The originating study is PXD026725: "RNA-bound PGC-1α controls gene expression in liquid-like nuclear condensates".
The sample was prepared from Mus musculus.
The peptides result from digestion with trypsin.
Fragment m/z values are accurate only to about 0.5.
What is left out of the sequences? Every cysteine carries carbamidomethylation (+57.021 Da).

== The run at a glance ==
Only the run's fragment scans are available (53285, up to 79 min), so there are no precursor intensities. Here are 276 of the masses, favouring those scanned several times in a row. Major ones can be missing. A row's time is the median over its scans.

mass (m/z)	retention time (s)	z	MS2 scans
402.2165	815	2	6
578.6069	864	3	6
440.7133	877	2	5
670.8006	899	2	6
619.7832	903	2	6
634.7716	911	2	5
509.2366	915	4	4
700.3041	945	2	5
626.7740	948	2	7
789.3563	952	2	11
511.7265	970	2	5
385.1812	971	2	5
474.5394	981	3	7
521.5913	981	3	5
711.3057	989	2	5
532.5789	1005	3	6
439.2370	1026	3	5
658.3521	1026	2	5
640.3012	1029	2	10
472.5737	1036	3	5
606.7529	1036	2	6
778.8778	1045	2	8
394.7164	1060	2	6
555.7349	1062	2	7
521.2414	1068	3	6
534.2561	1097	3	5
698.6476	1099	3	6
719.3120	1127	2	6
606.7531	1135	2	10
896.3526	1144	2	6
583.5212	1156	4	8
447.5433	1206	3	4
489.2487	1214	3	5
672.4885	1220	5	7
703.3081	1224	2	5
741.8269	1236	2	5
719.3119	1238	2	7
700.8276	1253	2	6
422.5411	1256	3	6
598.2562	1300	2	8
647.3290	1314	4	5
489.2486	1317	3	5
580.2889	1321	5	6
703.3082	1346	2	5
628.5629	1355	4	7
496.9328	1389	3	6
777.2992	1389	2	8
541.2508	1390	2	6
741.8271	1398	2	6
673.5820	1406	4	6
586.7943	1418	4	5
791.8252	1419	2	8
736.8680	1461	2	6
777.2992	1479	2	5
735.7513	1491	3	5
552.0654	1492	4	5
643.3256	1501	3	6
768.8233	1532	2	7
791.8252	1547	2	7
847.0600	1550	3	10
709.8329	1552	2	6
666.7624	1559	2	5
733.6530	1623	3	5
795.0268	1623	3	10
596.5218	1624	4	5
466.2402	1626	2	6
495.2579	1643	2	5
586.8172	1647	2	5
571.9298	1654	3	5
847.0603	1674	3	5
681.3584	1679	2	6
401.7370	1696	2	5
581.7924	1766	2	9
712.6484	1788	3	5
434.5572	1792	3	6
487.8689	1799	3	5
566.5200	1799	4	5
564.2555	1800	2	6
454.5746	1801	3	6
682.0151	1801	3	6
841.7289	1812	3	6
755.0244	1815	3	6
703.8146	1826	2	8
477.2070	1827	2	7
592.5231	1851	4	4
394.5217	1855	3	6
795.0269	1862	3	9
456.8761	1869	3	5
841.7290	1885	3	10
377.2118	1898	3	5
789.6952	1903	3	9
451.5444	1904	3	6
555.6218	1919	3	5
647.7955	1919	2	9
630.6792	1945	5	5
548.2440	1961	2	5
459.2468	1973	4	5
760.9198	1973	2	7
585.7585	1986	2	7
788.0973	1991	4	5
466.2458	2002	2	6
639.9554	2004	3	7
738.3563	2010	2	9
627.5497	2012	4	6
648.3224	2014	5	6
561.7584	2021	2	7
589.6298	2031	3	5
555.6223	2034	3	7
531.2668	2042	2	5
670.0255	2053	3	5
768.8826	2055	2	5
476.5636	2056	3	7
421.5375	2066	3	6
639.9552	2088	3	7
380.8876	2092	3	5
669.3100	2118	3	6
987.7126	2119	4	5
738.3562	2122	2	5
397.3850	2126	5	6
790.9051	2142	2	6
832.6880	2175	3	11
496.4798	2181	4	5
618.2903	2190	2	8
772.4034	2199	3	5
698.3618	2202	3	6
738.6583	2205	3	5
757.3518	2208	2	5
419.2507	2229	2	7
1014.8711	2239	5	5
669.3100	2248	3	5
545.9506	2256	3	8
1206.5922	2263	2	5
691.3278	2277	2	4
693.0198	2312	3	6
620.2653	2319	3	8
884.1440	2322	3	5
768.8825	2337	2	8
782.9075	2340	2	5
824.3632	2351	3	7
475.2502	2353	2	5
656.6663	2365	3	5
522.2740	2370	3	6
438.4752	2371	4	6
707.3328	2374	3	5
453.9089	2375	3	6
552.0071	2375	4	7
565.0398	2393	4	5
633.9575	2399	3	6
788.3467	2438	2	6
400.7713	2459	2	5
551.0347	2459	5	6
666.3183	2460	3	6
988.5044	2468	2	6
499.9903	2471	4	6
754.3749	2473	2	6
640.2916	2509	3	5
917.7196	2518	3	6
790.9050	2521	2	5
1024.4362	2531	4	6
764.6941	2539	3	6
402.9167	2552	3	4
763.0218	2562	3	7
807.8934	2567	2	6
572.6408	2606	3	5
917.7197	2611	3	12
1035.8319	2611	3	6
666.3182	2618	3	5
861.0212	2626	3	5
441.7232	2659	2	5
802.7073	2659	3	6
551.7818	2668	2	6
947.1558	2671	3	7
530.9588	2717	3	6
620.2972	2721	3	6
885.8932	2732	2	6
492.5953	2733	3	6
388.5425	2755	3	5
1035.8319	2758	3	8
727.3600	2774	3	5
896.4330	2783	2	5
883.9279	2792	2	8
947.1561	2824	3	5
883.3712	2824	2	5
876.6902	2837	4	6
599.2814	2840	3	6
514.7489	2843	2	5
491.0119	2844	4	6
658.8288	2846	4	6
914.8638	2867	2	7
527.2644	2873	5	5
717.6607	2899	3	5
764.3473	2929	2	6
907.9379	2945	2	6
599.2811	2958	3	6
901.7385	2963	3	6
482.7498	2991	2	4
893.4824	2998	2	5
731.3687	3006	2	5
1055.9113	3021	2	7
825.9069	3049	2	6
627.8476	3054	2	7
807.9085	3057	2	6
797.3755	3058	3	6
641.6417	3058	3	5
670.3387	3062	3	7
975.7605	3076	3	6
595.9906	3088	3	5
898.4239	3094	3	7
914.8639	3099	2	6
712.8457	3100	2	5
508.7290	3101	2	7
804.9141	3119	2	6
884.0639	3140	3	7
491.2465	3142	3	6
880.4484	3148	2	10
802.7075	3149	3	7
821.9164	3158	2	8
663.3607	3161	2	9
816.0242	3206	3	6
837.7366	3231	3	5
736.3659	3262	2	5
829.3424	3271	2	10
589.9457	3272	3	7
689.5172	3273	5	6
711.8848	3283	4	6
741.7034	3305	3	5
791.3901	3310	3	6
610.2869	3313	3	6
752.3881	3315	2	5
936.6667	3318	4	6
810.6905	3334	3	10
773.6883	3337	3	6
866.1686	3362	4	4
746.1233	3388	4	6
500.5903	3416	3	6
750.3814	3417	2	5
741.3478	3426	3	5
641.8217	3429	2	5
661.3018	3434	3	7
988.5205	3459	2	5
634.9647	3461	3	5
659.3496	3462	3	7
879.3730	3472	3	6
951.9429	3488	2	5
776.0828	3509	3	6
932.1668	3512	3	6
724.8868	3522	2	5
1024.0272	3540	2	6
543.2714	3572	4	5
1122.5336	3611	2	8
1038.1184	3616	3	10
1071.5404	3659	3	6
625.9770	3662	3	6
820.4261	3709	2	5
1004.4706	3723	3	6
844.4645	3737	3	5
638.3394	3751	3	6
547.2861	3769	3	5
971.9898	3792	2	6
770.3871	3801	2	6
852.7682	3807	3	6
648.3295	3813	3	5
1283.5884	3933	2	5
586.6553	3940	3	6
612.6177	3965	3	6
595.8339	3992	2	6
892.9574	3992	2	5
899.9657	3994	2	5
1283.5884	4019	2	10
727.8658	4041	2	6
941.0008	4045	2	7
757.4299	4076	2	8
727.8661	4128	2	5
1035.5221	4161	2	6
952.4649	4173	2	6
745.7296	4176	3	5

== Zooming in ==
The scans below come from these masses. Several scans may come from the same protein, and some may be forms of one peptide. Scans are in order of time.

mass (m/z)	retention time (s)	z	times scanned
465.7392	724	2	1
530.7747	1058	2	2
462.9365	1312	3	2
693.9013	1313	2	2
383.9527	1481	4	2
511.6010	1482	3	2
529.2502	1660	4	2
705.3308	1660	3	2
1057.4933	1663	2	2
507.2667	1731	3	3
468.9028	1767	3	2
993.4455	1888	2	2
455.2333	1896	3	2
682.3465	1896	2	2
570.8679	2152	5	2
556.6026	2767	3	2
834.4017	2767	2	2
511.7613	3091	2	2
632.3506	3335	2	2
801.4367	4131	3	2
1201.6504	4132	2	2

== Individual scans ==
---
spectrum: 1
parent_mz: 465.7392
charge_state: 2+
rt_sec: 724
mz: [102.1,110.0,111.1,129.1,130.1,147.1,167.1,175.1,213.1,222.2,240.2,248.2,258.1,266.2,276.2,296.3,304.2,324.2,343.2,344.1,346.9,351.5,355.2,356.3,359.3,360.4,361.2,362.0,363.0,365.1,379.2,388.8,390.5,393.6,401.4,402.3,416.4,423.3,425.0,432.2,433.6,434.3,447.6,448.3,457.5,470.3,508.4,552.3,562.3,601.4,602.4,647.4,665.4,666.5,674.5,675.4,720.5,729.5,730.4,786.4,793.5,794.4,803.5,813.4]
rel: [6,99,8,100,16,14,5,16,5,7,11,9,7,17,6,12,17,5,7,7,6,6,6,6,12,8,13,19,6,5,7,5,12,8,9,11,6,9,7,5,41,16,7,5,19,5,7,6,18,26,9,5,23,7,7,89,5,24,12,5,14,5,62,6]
Peak identities:
  129.1 y1-H2O
  147.1 y1
  248.2 b2-H2O
  258.1 y2-H2O
  266.2 b2
  276.2 y2
  361.2 b3-H2O
  362.0 b3-NH3
  363.0 b3-NH3 13C
  379.2 b3
  423.3 y3
  508.4 b4
  552.3 y4
  647.4 y5-H2O
  665.4 y5
  666.5 y5 13C
  793.5 y6
  794.4 y6 13C
Leading candidate: HKLEM[+15.9949]EK
Confidence: 99%
Protein: Nexilin (Nexn, Q7TPW1)

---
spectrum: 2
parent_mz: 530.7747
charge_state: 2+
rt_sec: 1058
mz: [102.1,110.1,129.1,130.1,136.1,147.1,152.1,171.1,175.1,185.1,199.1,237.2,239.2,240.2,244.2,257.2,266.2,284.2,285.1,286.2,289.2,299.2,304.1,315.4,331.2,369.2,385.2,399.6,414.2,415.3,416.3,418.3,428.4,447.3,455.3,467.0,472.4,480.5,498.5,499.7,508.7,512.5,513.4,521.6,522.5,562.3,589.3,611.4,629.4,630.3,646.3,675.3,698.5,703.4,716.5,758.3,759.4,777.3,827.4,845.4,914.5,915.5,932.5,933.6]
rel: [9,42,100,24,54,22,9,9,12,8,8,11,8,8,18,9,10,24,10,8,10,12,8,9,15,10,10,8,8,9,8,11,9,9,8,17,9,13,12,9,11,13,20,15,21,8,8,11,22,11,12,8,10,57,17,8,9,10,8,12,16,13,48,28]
Peak identities:
  110.1 imm. H
  129.1 y1-H2O
  147.1 y1
  199.1 b2-NH3
  266.2 y2-H2O
  284.2 y2
  315.4 y5++
  385.2 y3
  414.2 b4-H2O
  611.4 y5-H2O
  629.4 y5
  630.3 y5 13C
  716.5 y6
  759.4 b7-H2O
  777.3 b7
  827.4 y7-H2O
  845.4 y7
  914.5 b8
  932.5 y8
  933.6 y8 13C
Leading candidate: KSESPFTHK
Confidence: 99%
Protein: Nexilin (Nexn, Q7TPW1)

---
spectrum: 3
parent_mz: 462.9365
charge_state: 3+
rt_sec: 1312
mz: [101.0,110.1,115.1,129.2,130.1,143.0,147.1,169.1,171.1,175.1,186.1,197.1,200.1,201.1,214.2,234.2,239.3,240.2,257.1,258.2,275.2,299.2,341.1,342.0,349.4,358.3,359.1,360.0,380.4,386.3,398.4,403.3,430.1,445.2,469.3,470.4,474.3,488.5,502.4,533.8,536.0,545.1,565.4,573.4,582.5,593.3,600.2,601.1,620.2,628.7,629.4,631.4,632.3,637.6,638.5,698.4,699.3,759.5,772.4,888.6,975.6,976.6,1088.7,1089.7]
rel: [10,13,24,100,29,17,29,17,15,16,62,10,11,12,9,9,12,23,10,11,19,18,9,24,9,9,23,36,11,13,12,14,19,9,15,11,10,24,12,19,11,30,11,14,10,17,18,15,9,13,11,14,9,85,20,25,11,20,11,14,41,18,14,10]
Peak identities:
  129.2 y1-H2O
  143.0 a2
  147.1 y1
  171.1 b2
  258.2 y2-NH3
  275.2 y2
  299.2 b3
  380.4 y6++
  386.3 y3-NH3
  403.3 y3
  488.5 y8++
  502.4 y4
  545.1 y9++
  631.4 y5
  637.6 y11++
  759.5 y6
  888.6 y7
  975.6 y8
  976.6 y8 13C
  1088.7 y9
  1089.7 y9 13C
Leading candidate: IGQLSEKEVQKK
Confidence: 99%
Protein: Nexilin (Nexn, Q7TPW1)

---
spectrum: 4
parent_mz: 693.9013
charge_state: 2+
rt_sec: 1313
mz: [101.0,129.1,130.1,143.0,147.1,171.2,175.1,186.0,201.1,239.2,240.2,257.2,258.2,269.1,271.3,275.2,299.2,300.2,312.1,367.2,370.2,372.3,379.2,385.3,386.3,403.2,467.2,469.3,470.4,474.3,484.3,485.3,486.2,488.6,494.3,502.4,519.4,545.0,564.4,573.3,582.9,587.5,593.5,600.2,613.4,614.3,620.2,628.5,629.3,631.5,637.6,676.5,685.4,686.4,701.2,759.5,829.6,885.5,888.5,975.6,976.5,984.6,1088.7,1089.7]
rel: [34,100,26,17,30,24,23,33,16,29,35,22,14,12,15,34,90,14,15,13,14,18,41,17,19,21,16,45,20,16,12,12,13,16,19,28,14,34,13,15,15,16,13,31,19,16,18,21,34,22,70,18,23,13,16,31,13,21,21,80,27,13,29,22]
Same neutral mass as scan 3, in a different charge state and at about the same time. Shared peaks include scan 3's y5, y6, y7, y8, y8++, y9, y9++ and y11++.
Peak identities:
  129.1 y1-H2O
  147.1 y1
  171.2 b2
  257.2 y2-H2O
  271.3 a3
  275.2 y2
  299.2 b3
  385.3 y3-H2O
  386.3 y3-NH3
  403.2 y3
  488.6 y8++
  502.4 y4
  545.0 y9++
  613.4 y5-H2O
  631.5 y5
  637.6 y11++
  759.5 y6
  885.5 b8
  888.5 y7
  975.6 y8
  976.5 y8 13C
  984.6 b9
  1088.7 y9
  1089.7 y9 13C
Leading candidate: IGQLSEKEVQKK
Confidence: 99%
Protein: Nexilin (Nexn, Q7TPW1)

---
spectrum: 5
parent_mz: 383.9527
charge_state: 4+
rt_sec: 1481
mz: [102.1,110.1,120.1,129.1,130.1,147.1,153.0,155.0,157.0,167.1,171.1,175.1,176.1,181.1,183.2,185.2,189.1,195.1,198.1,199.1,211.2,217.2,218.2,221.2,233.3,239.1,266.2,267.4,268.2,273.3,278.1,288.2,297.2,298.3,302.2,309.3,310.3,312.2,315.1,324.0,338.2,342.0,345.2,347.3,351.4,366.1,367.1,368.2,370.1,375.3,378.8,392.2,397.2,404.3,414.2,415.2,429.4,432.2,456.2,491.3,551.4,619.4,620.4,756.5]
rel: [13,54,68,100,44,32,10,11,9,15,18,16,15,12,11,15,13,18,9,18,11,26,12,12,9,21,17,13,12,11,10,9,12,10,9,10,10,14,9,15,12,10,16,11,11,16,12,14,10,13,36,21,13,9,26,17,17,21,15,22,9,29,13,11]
Relative to scan 2, the neutral mass is about 472.25 Da heavier. The peaks in common include that scan's y1. Shifted by that mass, divided by the ion's charge: scan 2's y2 to 756.5 (y6 here), y5++ to 551.4 (y9++ here).
Peak identities:
  110.1 imm. H
  120.1 imm. F
  129.1 y1-H2O
  147.1 y1
  198.1 b2-H2O
  199.1 b2-NH3
  278.1 y2
  345.2 b3
  378.8 y6++
  392.2 y3
  404.3 a4
  414.2 b4-H2O
  429.4 y7++
  432.2 b4
  491.3 y4
  551.4 y9++
  619.4 y5
  620.4 y5 13C
  756.5 y6
Leading candidate: KSESPFTHKVNMK
Confidence: 99%
Protein: Nexilin (Nexn, Q7TPW1)

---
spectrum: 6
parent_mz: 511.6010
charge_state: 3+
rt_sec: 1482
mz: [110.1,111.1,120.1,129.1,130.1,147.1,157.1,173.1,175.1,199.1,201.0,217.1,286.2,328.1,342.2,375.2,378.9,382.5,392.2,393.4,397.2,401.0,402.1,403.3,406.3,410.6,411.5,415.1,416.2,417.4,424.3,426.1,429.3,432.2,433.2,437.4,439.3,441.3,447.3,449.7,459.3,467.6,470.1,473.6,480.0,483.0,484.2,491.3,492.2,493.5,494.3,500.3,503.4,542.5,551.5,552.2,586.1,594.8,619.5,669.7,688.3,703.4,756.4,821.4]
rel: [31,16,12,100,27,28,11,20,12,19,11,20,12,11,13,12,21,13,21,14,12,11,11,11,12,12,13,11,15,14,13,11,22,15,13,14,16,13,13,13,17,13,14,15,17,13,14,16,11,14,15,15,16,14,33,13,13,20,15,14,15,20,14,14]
Same neutral mass as scan 5, in a different charge state and at about the same time. Recurring here: that scan's b4, y1, y3, y4, y6, y6++, y7++ and y9++.
Peak identities:
  110.1 imm. H
  120.1 imm. F
  129.1 y1-H2O
  147.1 y1
  173.1 b3++
  199.1 b2-NH3
  378.9 y6++
  392.2 y3
  429.3 y7++
  432.2 b4
  491.3 y4
  551.5 y9++
  594.8 y10++
  619.5 y5 or b11-H2O++
  756.4 y6
Leading candidate: KSESPFTHKVNMK
Confidence: 99%
Protein: Nexilin (Nexn, Q7TPW1)

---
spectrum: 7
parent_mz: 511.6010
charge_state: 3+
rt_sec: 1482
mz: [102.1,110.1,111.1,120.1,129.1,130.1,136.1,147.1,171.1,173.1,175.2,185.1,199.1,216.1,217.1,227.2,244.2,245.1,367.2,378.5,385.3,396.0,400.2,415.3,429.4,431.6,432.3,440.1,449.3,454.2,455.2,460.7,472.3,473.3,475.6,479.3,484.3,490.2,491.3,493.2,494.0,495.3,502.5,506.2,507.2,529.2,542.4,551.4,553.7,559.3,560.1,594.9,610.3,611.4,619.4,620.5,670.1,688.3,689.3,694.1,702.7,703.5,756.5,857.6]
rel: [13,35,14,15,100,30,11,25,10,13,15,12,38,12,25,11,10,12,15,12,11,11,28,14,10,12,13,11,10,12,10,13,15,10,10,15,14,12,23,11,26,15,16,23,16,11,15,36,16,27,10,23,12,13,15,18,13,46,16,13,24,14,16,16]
The same precursor as scan 6 and at about the same time. Recurring here: that scan's b3++, b4, y1, y4, y6, y7++, y9++ and y10++.
Peak identities:
  110.1 imm. H
  120.1 imm. F
  129.1 y1-H2O
  147.1 y1
  173.1 b3++
  199.1 b2-NH3
  216.1 b2
  429.4 y7++
  432.3 b4
  491.3 y4
  529.2 b5
  551.4 y9++
  594.9 y10++
  619.4 y5
  694.1 b12++ or y12-H2O++
  756.5 y6
  857.6 y7
Leading candidate: KSESPFTHKVNMK
Confidence: 99%
Protein: Nexilin (Nexn, Q7TPW1)

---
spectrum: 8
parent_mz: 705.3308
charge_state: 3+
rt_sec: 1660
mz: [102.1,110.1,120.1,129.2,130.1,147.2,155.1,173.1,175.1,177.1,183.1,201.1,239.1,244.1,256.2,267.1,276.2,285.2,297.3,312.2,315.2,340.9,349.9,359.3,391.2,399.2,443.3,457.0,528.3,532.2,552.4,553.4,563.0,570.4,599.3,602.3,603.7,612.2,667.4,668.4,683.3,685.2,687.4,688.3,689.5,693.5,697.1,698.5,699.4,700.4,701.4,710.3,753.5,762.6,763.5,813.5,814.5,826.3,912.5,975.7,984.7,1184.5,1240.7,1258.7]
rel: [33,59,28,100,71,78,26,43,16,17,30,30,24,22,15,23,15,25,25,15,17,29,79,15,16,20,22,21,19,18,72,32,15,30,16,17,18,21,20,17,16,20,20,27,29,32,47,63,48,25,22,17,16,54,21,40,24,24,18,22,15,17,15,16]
Peak identities:
  102.1 a1
  110.1 imm. H
  120.1 imm. F
  129.2 y1-H2O
  147.2 y1
  173.1 a2
  183.1 b2-H2O
  201.1 b2
  312.2 b3-H2O
  349.9 y6++
  443.3 y4
  457.0 y8++ or y12-H2O+++
  599.3 y5
  698.5 y6
  710.3 b6-H2O
  762.6 y13++
  813.5 y7
  814.5 y7 13C
  912.5 y8
  975.7 b17-H2O++
  984.7 b17++
  1184.5 b10-H2O
  1240.7 y11-NH3
Leading candidate: EAENFHEDDDVDVRPAKK
Confidence: 99%
Protein: Nexilin (Nexn, Q7TPW1)

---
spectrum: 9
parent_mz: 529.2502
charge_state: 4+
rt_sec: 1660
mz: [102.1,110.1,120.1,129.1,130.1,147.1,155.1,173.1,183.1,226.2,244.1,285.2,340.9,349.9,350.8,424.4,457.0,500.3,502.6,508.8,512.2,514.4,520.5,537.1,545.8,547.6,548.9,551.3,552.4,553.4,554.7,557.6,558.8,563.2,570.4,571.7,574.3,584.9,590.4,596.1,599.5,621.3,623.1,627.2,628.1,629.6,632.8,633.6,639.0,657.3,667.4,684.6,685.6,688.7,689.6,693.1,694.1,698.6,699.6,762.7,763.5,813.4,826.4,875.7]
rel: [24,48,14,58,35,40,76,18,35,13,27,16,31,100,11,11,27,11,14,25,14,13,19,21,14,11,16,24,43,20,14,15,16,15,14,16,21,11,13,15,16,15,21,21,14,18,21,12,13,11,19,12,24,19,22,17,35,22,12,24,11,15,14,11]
Same neutral mass as scan 8, at another charge and at about the same time. The peaks in common include that scan's y1, y5, y6, y6++, y7 and y13++.
Peak identities:
  102.1 a1
  110.1 imm. H
  120.1 imm. F
  129.1 y1-H2O
  147.1 y1
  173.1 a2
  183.1 b2-H2O
  349.9 y6++
  514.4 y9++
  571.7 y10++
  574.3 b5-NH3
  599.5 y5
  629.6 y11++
  694.1 y12++
  698.6 y6
  699.6 y6 13C
  762.7 y13++
  813.4 y7
Leading candidate: EAENFHEDDDVDVRPAKK
Confidence: 99%
Protein: Nexilin (Nexn, Q7TPW1)

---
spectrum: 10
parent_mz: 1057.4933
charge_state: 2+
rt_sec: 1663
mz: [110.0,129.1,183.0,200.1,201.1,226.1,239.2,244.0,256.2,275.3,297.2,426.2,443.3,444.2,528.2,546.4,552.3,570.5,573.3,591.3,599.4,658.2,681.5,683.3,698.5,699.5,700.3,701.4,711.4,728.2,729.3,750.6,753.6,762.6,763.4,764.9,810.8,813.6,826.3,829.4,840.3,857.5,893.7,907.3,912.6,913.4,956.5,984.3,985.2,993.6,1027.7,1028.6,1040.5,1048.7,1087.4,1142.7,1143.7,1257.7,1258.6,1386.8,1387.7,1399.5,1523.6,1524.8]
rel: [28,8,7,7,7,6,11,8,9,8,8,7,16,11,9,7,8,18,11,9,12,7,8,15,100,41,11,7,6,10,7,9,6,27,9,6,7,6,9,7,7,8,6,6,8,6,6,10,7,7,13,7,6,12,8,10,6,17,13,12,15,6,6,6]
The same neutral mass as scan 9, at another charge and at about the same time. Shared peaks include that scan's y5, y6, y7 and y13++.
Peak identities:
  110.0 imm. H
  129.1 y1-H2O
  183.0 b2-H2O
  201.1 b2
  275.3 y2
  426.2 b4-H2O
  443.3 y4
  444.2 b4
  573.3 b5-H2O
  591.3 b5
  599.4 y5
  681.5 y6-NH3
  698.5 y6
  699.5 y6 13C
  711.4 b6-NH3
  728.2 b6
  753.6 y13-H2O++
  762.6 y13++
  813.6 y7
  829.4 a7
  840.3 b7-NH3
  857.5 b7
  912.6 y8
  1027.7 y9
  1028.6 y9 13C
  1048.7 precursor-H2O++
  1087.4 b9
  1142.7 y10
  1143.7 y10 13C
  1257.7 y11
  1258.6 y11 13C
  1386.8 y12
  1399.5 b12-NH3
Leading candidate: EAENFHEDDDVDVRPAKK
Confidence: 99%
Protein: Nexilin (Nexn, Q7TPW1)

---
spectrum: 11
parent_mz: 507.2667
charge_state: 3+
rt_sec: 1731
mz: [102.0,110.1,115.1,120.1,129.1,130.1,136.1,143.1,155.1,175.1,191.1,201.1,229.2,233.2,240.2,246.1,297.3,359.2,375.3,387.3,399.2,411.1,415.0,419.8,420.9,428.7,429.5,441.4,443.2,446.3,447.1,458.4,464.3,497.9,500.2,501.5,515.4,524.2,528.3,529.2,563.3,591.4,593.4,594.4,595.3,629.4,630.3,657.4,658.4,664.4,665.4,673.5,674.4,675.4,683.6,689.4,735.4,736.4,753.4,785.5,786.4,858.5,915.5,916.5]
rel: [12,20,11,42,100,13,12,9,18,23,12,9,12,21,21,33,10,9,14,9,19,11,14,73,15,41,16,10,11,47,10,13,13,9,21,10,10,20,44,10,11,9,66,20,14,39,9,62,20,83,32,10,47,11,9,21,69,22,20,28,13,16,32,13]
Peak identities:
  120.1 imm. F
  129.1 a1
  175.1 y1
  229.2 y2-NH3
  246.1 y2
  297.3 y5++
  359.2 y7-H2O++ or b9+++
  375.3 y3
  399.2 b3
  428.7 b7++
  446.3 y4
  447.1 y4 13C
  464.3 b8++
  528.3 b4
  529.2 b4 13C
  593.4 y5
  594.4 y5 13C
  657.4 b5
  658.4 b5 13C
  664.4 y6
  665.4 y6 13C
  673.5 b12++ or y12-H2O++
  735.4 y7
  736.4 y7 13C
  785.5 b6
  786.4 b6 13C
Leading candidate: RIEEEKAAFAEAR
Confidence: 50%
Also possible: RLEEEKAAFAEAR [50%]
Leucine and isoleucine cannot be told apart here.
Protein: Nexilin (Nexn, Q7TPW1)

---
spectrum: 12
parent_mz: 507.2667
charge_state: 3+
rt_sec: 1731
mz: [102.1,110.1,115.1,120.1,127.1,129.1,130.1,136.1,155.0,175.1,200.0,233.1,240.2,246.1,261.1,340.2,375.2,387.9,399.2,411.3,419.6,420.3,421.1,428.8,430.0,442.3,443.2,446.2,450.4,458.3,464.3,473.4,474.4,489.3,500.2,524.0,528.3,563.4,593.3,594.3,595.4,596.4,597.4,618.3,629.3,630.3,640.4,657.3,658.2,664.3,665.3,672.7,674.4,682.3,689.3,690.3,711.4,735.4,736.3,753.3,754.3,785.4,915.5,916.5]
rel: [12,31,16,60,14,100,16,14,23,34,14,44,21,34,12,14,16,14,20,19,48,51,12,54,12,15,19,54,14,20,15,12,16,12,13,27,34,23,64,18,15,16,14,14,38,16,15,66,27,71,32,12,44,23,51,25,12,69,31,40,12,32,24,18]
Peak identities:
  120.1 imm. F
  129.1 a1
  175.1 y1
  200.0 b3++
  246.1 y2
  375.2 y3
  399.2 b3
  428.8 b7++
  446.2 y4
  464.3 b8++
  500.2 a4
  528.3 b4
  593.3 y5
  594.3 y5 13C
  657.3 b5
  658.2 b5 13C
  664.3 y6
  665.3 y6 13C
  682.3 y12++
  735.4 y7
  736.3 y7 13C
  785.4 b6
Leading candidate: RIEEEKAAFAEAR
Confidence: 50%
Also possible: RLEEEKAAFAEAR [50%]
Leucine and isoleucine cannot be told apart here.
Protein: Nexilin (Nexn, Q7TPW1)

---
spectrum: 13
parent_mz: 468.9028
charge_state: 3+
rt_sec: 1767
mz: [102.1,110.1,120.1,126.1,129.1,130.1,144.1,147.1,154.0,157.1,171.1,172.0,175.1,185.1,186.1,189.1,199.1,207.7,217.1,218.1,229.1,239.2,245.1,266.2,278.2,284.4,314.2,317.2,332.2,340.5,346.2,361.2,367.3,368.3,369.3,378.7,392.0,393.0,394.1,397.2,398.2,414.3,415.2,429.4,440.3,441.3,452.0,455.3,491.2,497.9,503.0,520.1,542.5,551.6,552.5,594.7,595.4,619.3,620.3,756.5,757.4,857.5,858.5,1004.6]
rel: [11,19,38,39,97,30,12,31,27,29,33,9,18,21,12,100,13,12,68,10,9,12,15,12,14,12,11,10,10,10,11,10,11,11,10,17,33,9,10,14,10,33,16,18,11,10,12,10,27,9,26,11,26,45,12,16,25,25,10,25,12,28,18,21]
Compared with scan 6, this peptide measures about 128.09 Da lighter. Recurring here: that scan's y1, y4, y6, y6++, y7++ and y9++.
Peak identities:
  110.1 imm. H
  120.1 imm. F
  129.1 y1-H2O
  147.1 y1
  189.1 a2
  199.1 b2-H2O
  217.1 b2
  278.2 y2
  378.7 y6++
  429.4 y7++
  491.2 y4
  503.0 y8++
  551.6 y9++
  619.3 y5
  620.3 y5 13C
  756.5 y6
  757.4 y6 13C
  857.5 y7
  858.5 y7 13C
  1004.6 y8
Leading candidate: SESPFTHKVNMK
Confidence: 99%
Protein: Nexilin (Nexn, Q7TPW1)

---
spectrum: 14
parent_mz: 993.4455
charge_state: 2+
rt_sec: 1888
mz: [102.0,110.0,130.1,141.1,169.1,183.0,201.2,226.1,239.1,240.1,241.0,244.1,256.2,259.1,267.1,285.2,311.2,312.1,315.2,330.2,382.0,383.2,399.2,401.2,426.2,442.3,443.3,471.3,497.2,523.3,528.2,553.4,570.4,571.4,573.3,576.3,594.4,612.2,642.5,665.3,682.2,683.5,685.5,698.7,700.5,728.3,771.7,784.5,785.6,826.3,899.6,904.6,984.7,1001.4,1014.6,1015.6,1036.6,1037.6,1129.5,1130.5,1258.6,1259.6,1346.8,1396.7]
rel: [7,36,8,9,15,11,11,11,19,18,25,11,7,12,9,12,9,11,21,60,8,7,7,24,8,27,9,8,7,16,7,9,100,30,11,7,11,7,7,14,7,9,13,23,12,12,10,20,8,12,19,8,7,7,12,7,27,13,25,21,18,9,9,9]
Against scan 8, the neutral mass is about 128.09 Da lighter. Moved by the same mass: scan 8's y4 to 315.2 (y3 here), y5 to 471.3 (y4 here), y6 to 570.4 (y5 here), y7 to 685.5 (y6 here), y8 to 784.5 (y7 here).
Peak identities:
  102.0 a1
  110.0 imm. H
  130.1 y1-NH3
  183.0 b2-H2O
  201.2 b2 or y2-NH3
  312.1 b3-H2O
  315.2 y3
  330.2 b3
  426.2 b4-H2O
  471.3 y4
  553.4 y5-NH3
  570.4 y5
  571.4 y5 13C
  573.3 b5-H2O
  685.5 y6
  728.3 b6
  784.5 y7
  785.6 y7 13C
  899.6 y8
  984.7 precursor-H2O++
  1014.6 y9
  1015.6 y9 13C
  1129.5 y10
  1130.5 y10 13C
  1258.6 y11
  1259.6 y11 13C
Leading candidate: EAENFHEDDDVDVRPAK
Confidence: 99%
Protein: Nexilin (Nexn, Q7TPW1)

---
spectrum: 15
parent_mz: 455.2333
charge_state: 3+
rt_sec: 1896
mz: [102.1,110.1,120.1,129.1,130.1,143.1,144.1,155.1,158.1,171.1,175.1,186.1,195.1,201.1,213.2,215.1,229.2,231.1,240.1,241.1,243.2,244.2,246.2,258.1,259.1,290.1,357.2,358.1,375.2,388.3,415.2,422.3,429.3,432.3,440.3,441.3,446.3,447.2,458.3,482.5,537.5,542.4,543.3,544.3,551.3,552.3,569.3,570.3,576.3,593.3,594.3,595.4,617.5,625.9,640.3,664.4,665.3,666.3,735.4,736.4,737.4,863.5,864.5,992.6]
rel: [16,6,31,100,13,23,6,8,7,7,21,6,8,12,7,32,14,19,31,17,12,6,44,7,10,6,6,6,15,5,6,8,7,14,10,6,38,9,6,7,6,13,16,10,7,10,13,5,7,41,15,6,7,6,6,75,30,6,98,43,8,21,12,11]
Peak identities:
  120.1 imm. F
  158.1 y1-NH3
  175.1 y1
  215.1 a2
  229.2 y2-NH3
  243.2 b2
  246.2 y2
  357.2 y3-H2O
  358.1 y3-NH3
  375.2 y3
  429.3 y4-NH3
  432.3 y8++
  446.3 y4
  447.2 y4 13C
  552.3 y10-H2O++
  576.3 y5-NH3
  593.3 y5
  594.3 y5 13C
  625.9 y11++
  664.4 y6
  665.3 y6 13C
  735.4 y7
  736.4 y7 13C
  863.5 y8
  864.5 y8 13C
  992.6 y9
Leading candidate: IEEEKAAFAEAR
Confidence: 50%
Also possible: LEEEKAAFAEAR [50%]
Leucine and isoleucine cannot be told apart here.
Protein: Nexilin (Nexn, Q7TPW1)

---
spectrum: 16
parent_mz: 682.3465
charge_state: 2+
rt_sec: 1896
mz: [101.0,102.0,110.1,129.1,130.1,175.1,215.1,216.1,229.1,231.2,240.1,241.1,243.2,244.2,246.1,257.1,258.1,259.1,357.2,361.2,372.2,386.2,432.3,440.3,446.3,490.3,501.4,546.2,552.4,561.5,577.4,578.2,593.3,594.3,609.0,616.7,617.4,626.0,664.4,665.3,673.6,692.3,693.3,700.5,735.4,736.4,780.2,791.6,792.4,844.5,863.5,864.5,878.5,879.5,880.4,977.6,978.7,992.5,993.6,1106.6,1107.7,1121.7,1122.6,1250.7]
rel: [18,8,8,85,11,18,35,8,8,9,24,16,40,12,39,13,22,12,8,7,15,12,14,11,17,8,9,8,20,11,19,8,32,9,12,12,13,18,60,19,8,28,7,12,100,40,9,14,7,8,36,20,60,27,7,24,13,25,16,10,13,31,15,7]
Peak identities:
  175.1 y1
  215.1 a2
  229.1 y2-NH3
  243.2 b2
  246.1 y2
  357.2 y3-H2O
  372.2 b3
  386.2 b7++
  432.3 y8++
  446.3 y4
  501.4 b4
  561.5 y10++
  593.3 y5
  594.3 y5 13C
  626.0 y11++
  664.4 y6
  665.3 y6 13C
  673.6 precursor-H2O++
  700.5 b6
  735.4 y7
  736.4 y7 13C
  863.5 y8
  864.5 y8 13C
  992.5 y9
  993.6 y9 13C
  1121.7 y10
  1122.6 y10 13C
  1250.7 y11
Leading candidate: IEEEKAAFAEAR
Confidence: 50%
Also possible: LEEEKAAFAEAR [50%]
Leucine and isoleucine cannot be told apart here.
Protein: Nexilin (Nexn, Q7TPW1)

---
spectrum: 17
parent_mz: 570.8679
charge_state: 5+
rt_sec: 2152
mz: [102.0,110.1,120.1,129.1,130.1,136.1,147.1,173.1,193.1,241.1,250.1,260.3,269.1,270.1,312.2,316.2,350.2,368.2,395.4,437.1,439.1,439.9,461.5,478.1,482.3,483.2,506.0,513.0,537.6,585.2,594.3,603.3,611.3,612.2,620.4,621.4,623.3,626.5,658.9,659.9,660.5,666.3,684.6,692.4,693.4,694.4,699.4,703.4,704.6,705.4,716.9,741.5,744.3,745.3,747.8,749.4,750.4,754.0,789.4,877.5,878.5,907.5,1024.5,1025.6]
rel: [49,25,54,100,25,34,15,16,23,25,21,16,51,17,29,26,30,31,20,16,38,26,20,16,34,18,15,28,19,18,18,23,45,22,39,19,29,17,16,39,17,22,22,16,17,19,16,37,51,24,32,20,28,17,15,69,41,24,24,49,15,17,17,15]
Peak identities:
  110.1 imm. H
  120.1 imm. F
  129.1 y1-H2O
  136.1 imm. Y
  147.1 y1
  269.1 b2
  350.2 b3-H2O
  368.2 b3
  482.3 b4
  513.0 y8++
  594.3 b5-NH3
  603.3 y5-NH3
  611.3 b5
  612.2 b5 13C
  620.4 y5
  621.4 y5 13C
  704.6 y17+++
  749.4 y6
  750.4 y6 13C
  877.5 y7
  878.5 y7 13C
  1024.5 y8
Leading candidate: HMVNEEDENQDRETVFKEYRPGK
Confidence: 99%
Protein: Nexilin (Nexn, Q7TPW1)

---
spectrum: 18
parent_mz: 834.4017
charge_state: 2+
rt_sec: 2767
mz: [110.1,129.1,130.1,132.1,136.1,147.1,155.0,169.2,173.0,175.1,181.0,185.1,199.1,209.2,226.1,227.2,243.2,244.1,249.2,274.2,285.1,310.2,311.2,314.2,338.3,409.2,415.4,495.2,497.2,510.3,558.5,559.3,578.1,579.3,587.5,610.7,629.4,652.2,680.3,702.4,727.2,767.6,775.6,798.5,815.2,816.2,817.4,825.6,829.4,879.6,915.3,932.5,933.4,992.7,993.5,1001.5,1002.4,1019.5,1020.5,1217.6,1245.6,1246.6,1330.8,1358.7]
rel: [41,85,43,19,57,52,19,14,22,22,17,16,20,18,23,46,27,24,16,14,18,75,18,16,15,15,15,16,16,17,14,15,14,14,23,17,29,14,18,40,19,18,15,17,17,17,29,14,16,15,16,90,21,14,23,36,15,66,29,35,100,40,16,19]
Peak identities:
  129.1 a1
  136.1 imm. Y
  147.1 y1
  226.1 b2-H2O
  227.2 b2-NH3
  310.2 y2
  409.2 b7++
  510.3 b9++
  559.3 a5
  587.5 b5
  702.4 b6
  817.4 b7
  825.6 precursor-H2O++
  932.5 b8
  933.4 b8 13C
  1001.5 b9-H2O
  1019.5 b9
  1020.5 b9 13C
  1245.6 b11
  1246.6 b11 13C
  1358.7 b12
Leading candidate: RSMVLDDDSPEIYK
Confidence: 99%
Protein: Nexilin (Nexn, Q7TPW1)

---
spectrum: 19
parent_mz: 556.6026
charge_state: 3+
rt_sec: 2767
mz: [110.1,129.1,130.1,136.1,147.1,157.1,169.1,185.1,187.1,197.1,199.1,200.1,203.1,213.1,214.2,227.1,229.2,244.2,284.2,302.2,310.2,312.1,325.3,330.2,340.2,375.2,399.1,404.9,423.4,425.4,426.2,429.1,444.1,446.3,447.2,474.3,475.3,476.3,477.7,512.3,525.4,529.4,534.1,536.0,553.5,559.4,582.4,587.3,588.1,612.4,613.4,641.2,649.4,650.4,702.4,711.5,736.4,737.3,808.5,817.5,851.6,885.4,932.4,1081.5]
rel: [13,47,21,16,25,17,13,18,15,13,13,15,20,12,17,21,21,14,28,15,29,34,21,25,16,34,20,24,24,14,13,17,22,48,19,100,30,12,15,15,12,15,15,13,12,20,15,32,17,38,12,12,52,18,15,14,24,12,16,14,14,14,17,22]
The same neutral mass as scan 18, at another charge and at about the same time. Shared peaks include that scan's b5, b6, b7, b8, y1 and y2.
Peak identities:
  129.1 a1 or y1-H2O
  136.1 imm. Y
  147.1 y1
  227.1 b2-NH3
  244.2 b2
  310.2 y2
  325.3 y5++
  375.2 b3
  423.4 y3
  446.3 a4
  474.3 b4
  475.3 b4 13C
  587.3 b5
  649.4 y5
  650.4 y5 13C
  702.4 b6
  736.4 y6
  737.3 y6 13C
  817.5 b7
  932.4 b8
  1081.5 y9
Leading candidate: RSMVLDDDSPEIYK
Confidence: 99%
Protein: Nexilin (Nexn, Q7TPW1)

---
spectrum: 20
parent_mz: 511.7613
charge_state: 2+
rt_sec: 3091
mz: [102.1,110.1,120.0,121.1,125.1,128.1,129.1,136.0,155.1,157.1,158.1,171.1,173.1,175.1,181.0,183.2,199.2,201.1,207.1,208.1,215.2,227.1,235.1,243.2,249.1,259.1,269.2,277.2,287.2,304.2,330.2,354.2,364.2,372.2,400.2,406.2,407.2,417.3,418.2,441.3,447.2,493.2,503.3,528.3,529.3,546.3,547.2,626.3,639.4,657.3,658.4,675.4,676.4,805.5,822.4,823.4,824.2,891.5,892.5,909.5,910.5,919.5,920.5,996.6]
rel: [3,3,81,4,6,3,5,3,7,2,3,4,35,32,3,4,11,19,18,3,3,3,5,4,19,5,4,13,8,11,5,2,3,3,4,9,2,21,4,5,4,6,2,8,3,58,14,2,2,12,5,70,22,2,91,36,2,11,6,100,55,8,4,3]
Peak identities:
  120.0 imm. F
  157.1 y1-H2O
  158.1 y1-NH3
  173.1 a2
  175.1 y1
  183.2 b2-H2O
  201.1 b2
  287.2 y2-NH3
  304.2 y2
  330.2 b3-H2O
  400.2 y3-NH3
  417.3 y3
  418.2 y3 13C
  528.3 y4-H2O
  546.3 y4
  547.2 y4 13C
  657.3 y5-H2O
  675.4 y5
  676.4 y5 13C
  805.5 y6-NH3
  822.4 y6
  823.4 y6 13C
  891.5 y7-H2O
  909.5 y7
  910.5 y7 13C
Leading candidate: LSFEEIER
Confidence: 99%
Protein: Nexilin (Nexn, Q7TPW1)

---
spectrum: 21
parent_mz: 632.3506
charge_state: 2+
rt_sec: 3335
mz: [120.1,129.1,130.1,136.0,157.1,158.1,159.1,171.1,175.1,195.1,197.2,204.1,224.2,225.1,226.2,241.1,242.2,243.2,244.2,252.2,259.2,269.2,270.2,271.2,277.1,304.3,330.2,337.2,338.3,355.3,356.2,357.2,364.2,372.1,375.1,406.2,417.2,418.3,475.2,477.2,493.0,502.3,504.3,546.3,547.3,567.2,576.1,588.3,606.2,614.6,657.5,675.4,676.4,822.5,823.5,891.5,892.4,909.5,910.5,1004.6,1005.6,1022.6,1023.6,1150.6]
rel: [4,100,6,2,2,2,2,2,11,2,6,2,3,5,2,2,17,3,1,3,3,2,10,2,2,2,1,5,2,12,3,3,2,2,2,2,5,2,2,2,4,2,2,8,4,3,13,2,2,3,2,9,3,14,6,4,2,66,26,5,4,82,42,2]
Against scan 20, the neutral mass is about 241.18 Da heavier. Recurring here: scan 20's y1, y2, y3, y4, y5, y6 and y7.
Peak identities:
  120.1 imm. F
  175.1 y1
  224.2 b2-H2O
  225.1 b2-NH3
  242.2 b2
  304.3 y2
  337.2 b3-H2O
  355.3 b3
  356.2 b3 13C
  417.2 y3
  546.3 y4
  547.3 y4 13C
  576.1 y9++
  675.4 y5
  676.4 y5 13C
  822.5 y6
  823.5 y6 13C
  891.5 y7-H2O
  909.5 y7
  910.5 y7 13C
  1004.6 y8-H2O
  1022.6 y8
  1023.6 y8 13C
  1150.6 y9
Leading candidate: LKLSFEEIER
Confidence: 99%
Protein: Nexilin (Nexn, Q7TPW1)

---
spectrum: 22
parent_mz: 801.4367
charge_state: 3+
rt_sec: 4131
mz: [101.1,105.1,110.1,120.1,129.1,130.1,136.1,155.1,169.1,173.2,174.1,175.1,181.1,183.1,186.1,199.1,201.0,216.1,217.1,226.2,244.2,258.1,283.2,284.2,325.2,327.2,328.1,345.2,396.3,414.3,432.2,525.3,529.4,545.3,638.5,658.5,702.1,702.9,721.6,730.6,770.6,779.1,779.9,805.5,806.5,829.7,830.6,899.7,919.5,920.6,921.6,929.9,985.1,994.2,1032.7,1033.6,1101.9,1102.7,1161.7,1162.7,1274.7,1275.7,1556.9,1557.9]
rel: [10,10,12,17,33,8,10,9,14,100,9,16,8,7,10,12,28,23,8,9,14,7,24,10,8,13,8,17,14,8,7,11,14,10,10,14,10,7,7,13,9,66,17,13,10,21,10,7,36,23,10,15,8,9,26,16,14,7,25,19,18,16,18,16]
Peak identities:
  101.1 b2++
  120.1 imm. F
  173.2 a2
  175.1 y1
  183.1 b2-H2O
  201.0 b2 or y3++
  529.4 y4
  545.3 b5
  658.5 y5
  702.1 y11++
  721.6 y12-H2O++
  730.6 y12++
  779.1 y13++
  805.5 y6
  829.7 y14++
  919.5 y7
  920.6 y7 13C
  929.9 y16++
  985.1 y17-H2O++
  994.2 y17++
  1032.7 y8
  1033.6 y8 13C
  1101.9 y19++
  1161.7 y9
  1162.7 y9 13C
  1274.7 y10
  1275.7 y10 13C
  1556.9 y13
  1557.9 y13 13C
Leading candidate: TVSQESLTPGKLEINFEQLLR
Confidence: 99%
Protein: Nexilin (Nexn, Q7TPW1)

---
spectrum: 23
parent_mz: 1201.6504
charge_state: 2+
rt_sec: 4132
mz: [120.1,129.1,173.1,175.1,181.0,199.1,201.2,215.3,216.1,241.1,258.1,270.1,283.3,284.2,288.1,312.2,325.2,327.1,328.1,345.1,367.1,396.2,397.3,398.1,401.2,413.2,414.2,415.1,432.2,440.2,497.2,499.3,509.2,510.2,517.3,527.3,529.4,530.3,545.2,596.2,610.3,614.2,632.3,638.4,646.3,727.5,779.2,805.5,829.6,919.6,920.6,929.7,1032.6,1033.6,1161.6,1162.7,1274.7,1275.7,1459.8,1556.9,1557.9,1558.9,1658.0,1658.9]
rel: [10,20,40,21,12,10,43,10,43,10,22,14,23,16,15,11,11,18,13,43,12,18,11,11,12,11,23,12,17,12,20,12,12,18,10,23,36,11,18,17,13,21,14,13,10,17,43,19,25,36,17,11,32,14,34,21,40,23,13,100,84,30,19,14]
Same neutral mass as scan 22, in a different charge state and at about the same time. Shared peaks include scan 22's y7, y8, y9, y10, y13, y13++, y14++ and y16++.
Peak identities:
  120.1 imm. F
  173.1 a2
  175.1 y1
  201.2 b2
  270.1 b3-H2O
  288.1 b3 or y2
  401.2 y3
  517.3 a5
  527.3 b5-H2O
  529.4 y4
  530.3 y4 13C
  545.2 b5
  614.2 b6-H2O
  632.3 b6
  727.5 b7-H2O
  779.2 y13++
  805.5 y6
  829.6 y14++
  919.6 y7
  920.6 y7 13C
  929.7 y16++
  1032.6 y8
  1033.6 y8 13C
  1161.6 y9
  1162.7 y9 13C
  1274.7 y10
  1275.7 y10 13C
  1459.8 y12
  1556.9 y13
  1557.9 y13 13C
  1658.0 y14
  1658.9 y14 13C
Leading candidate: TVSQESLTPGKLEINFEQLLR
Confidence: 99%
Protein: Nexilin (Nexn, Q7TPW1)

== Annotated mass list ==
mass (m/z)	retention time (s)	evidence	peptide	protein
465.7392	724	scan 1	HKLEM[+15.9949]EK	Nexn
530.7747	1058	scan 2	KSESPFTHK	Nexn
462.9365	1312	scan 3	IGQLSEKEVQKK	Nexn
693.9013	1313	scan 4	IGQLSEKEVQKK	Nexn
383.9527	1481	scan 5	KSESPFTHKVNMK	Nexn
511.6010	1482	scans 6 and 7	KSESPFTHKVNMK	Nexn
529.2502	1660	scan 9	EAENFHEDDDVDVRPAKK	Nexn
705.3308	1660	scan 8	EAENFHEDDDVDVRPAKK	Nexn
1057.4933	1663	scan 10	EAENFHEDDDVDVRPAKK	Nexn
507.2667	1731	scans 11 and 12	RIEEEKAAFAEAR (I or L uncertain)	Nexn
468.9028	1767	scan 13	SESPFTHKVNMK	Nexn
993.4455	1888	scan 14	EAENFHEDDDVDVRPAK	Nexn
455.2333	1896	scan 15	IEEEKAAFAEAR (I or L uncertain)	Nexn
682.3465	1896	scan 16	IEEEKAAFAEAR (I or L uncertain)	Nexn
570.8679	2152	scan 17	HMVNEEDENQDRETVFKEYRPGK	Nexn
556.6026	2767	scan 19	RSMVLDDDSPEIYK	Nexn
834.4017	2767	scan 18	RSMVLDDDSPEIYK	Nexn
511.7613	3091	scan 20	LSFEEIER	Nexn
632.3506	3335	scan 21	LKLSFEEIER	Nexn
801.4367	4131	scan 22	TVSQESLTPGKLEINFEQLLR	Nexn
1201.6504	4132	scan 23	TVSQESLTPGKLEINFEQLLR	Nexn

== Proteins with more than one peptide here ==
- Scans 1, 2, 3, 4, 5, 6, 7, 8, 9, 10, 11, 12, 13, 14, 15, 16, 17, 18, 19, 20, 21, 22 and 23: 14 peptides of Nexilin (Nexn, Q7TPW1). These scans cover residues 218-250, 267-314, 330-336, 386-397 and 416-445 of its 607 residues.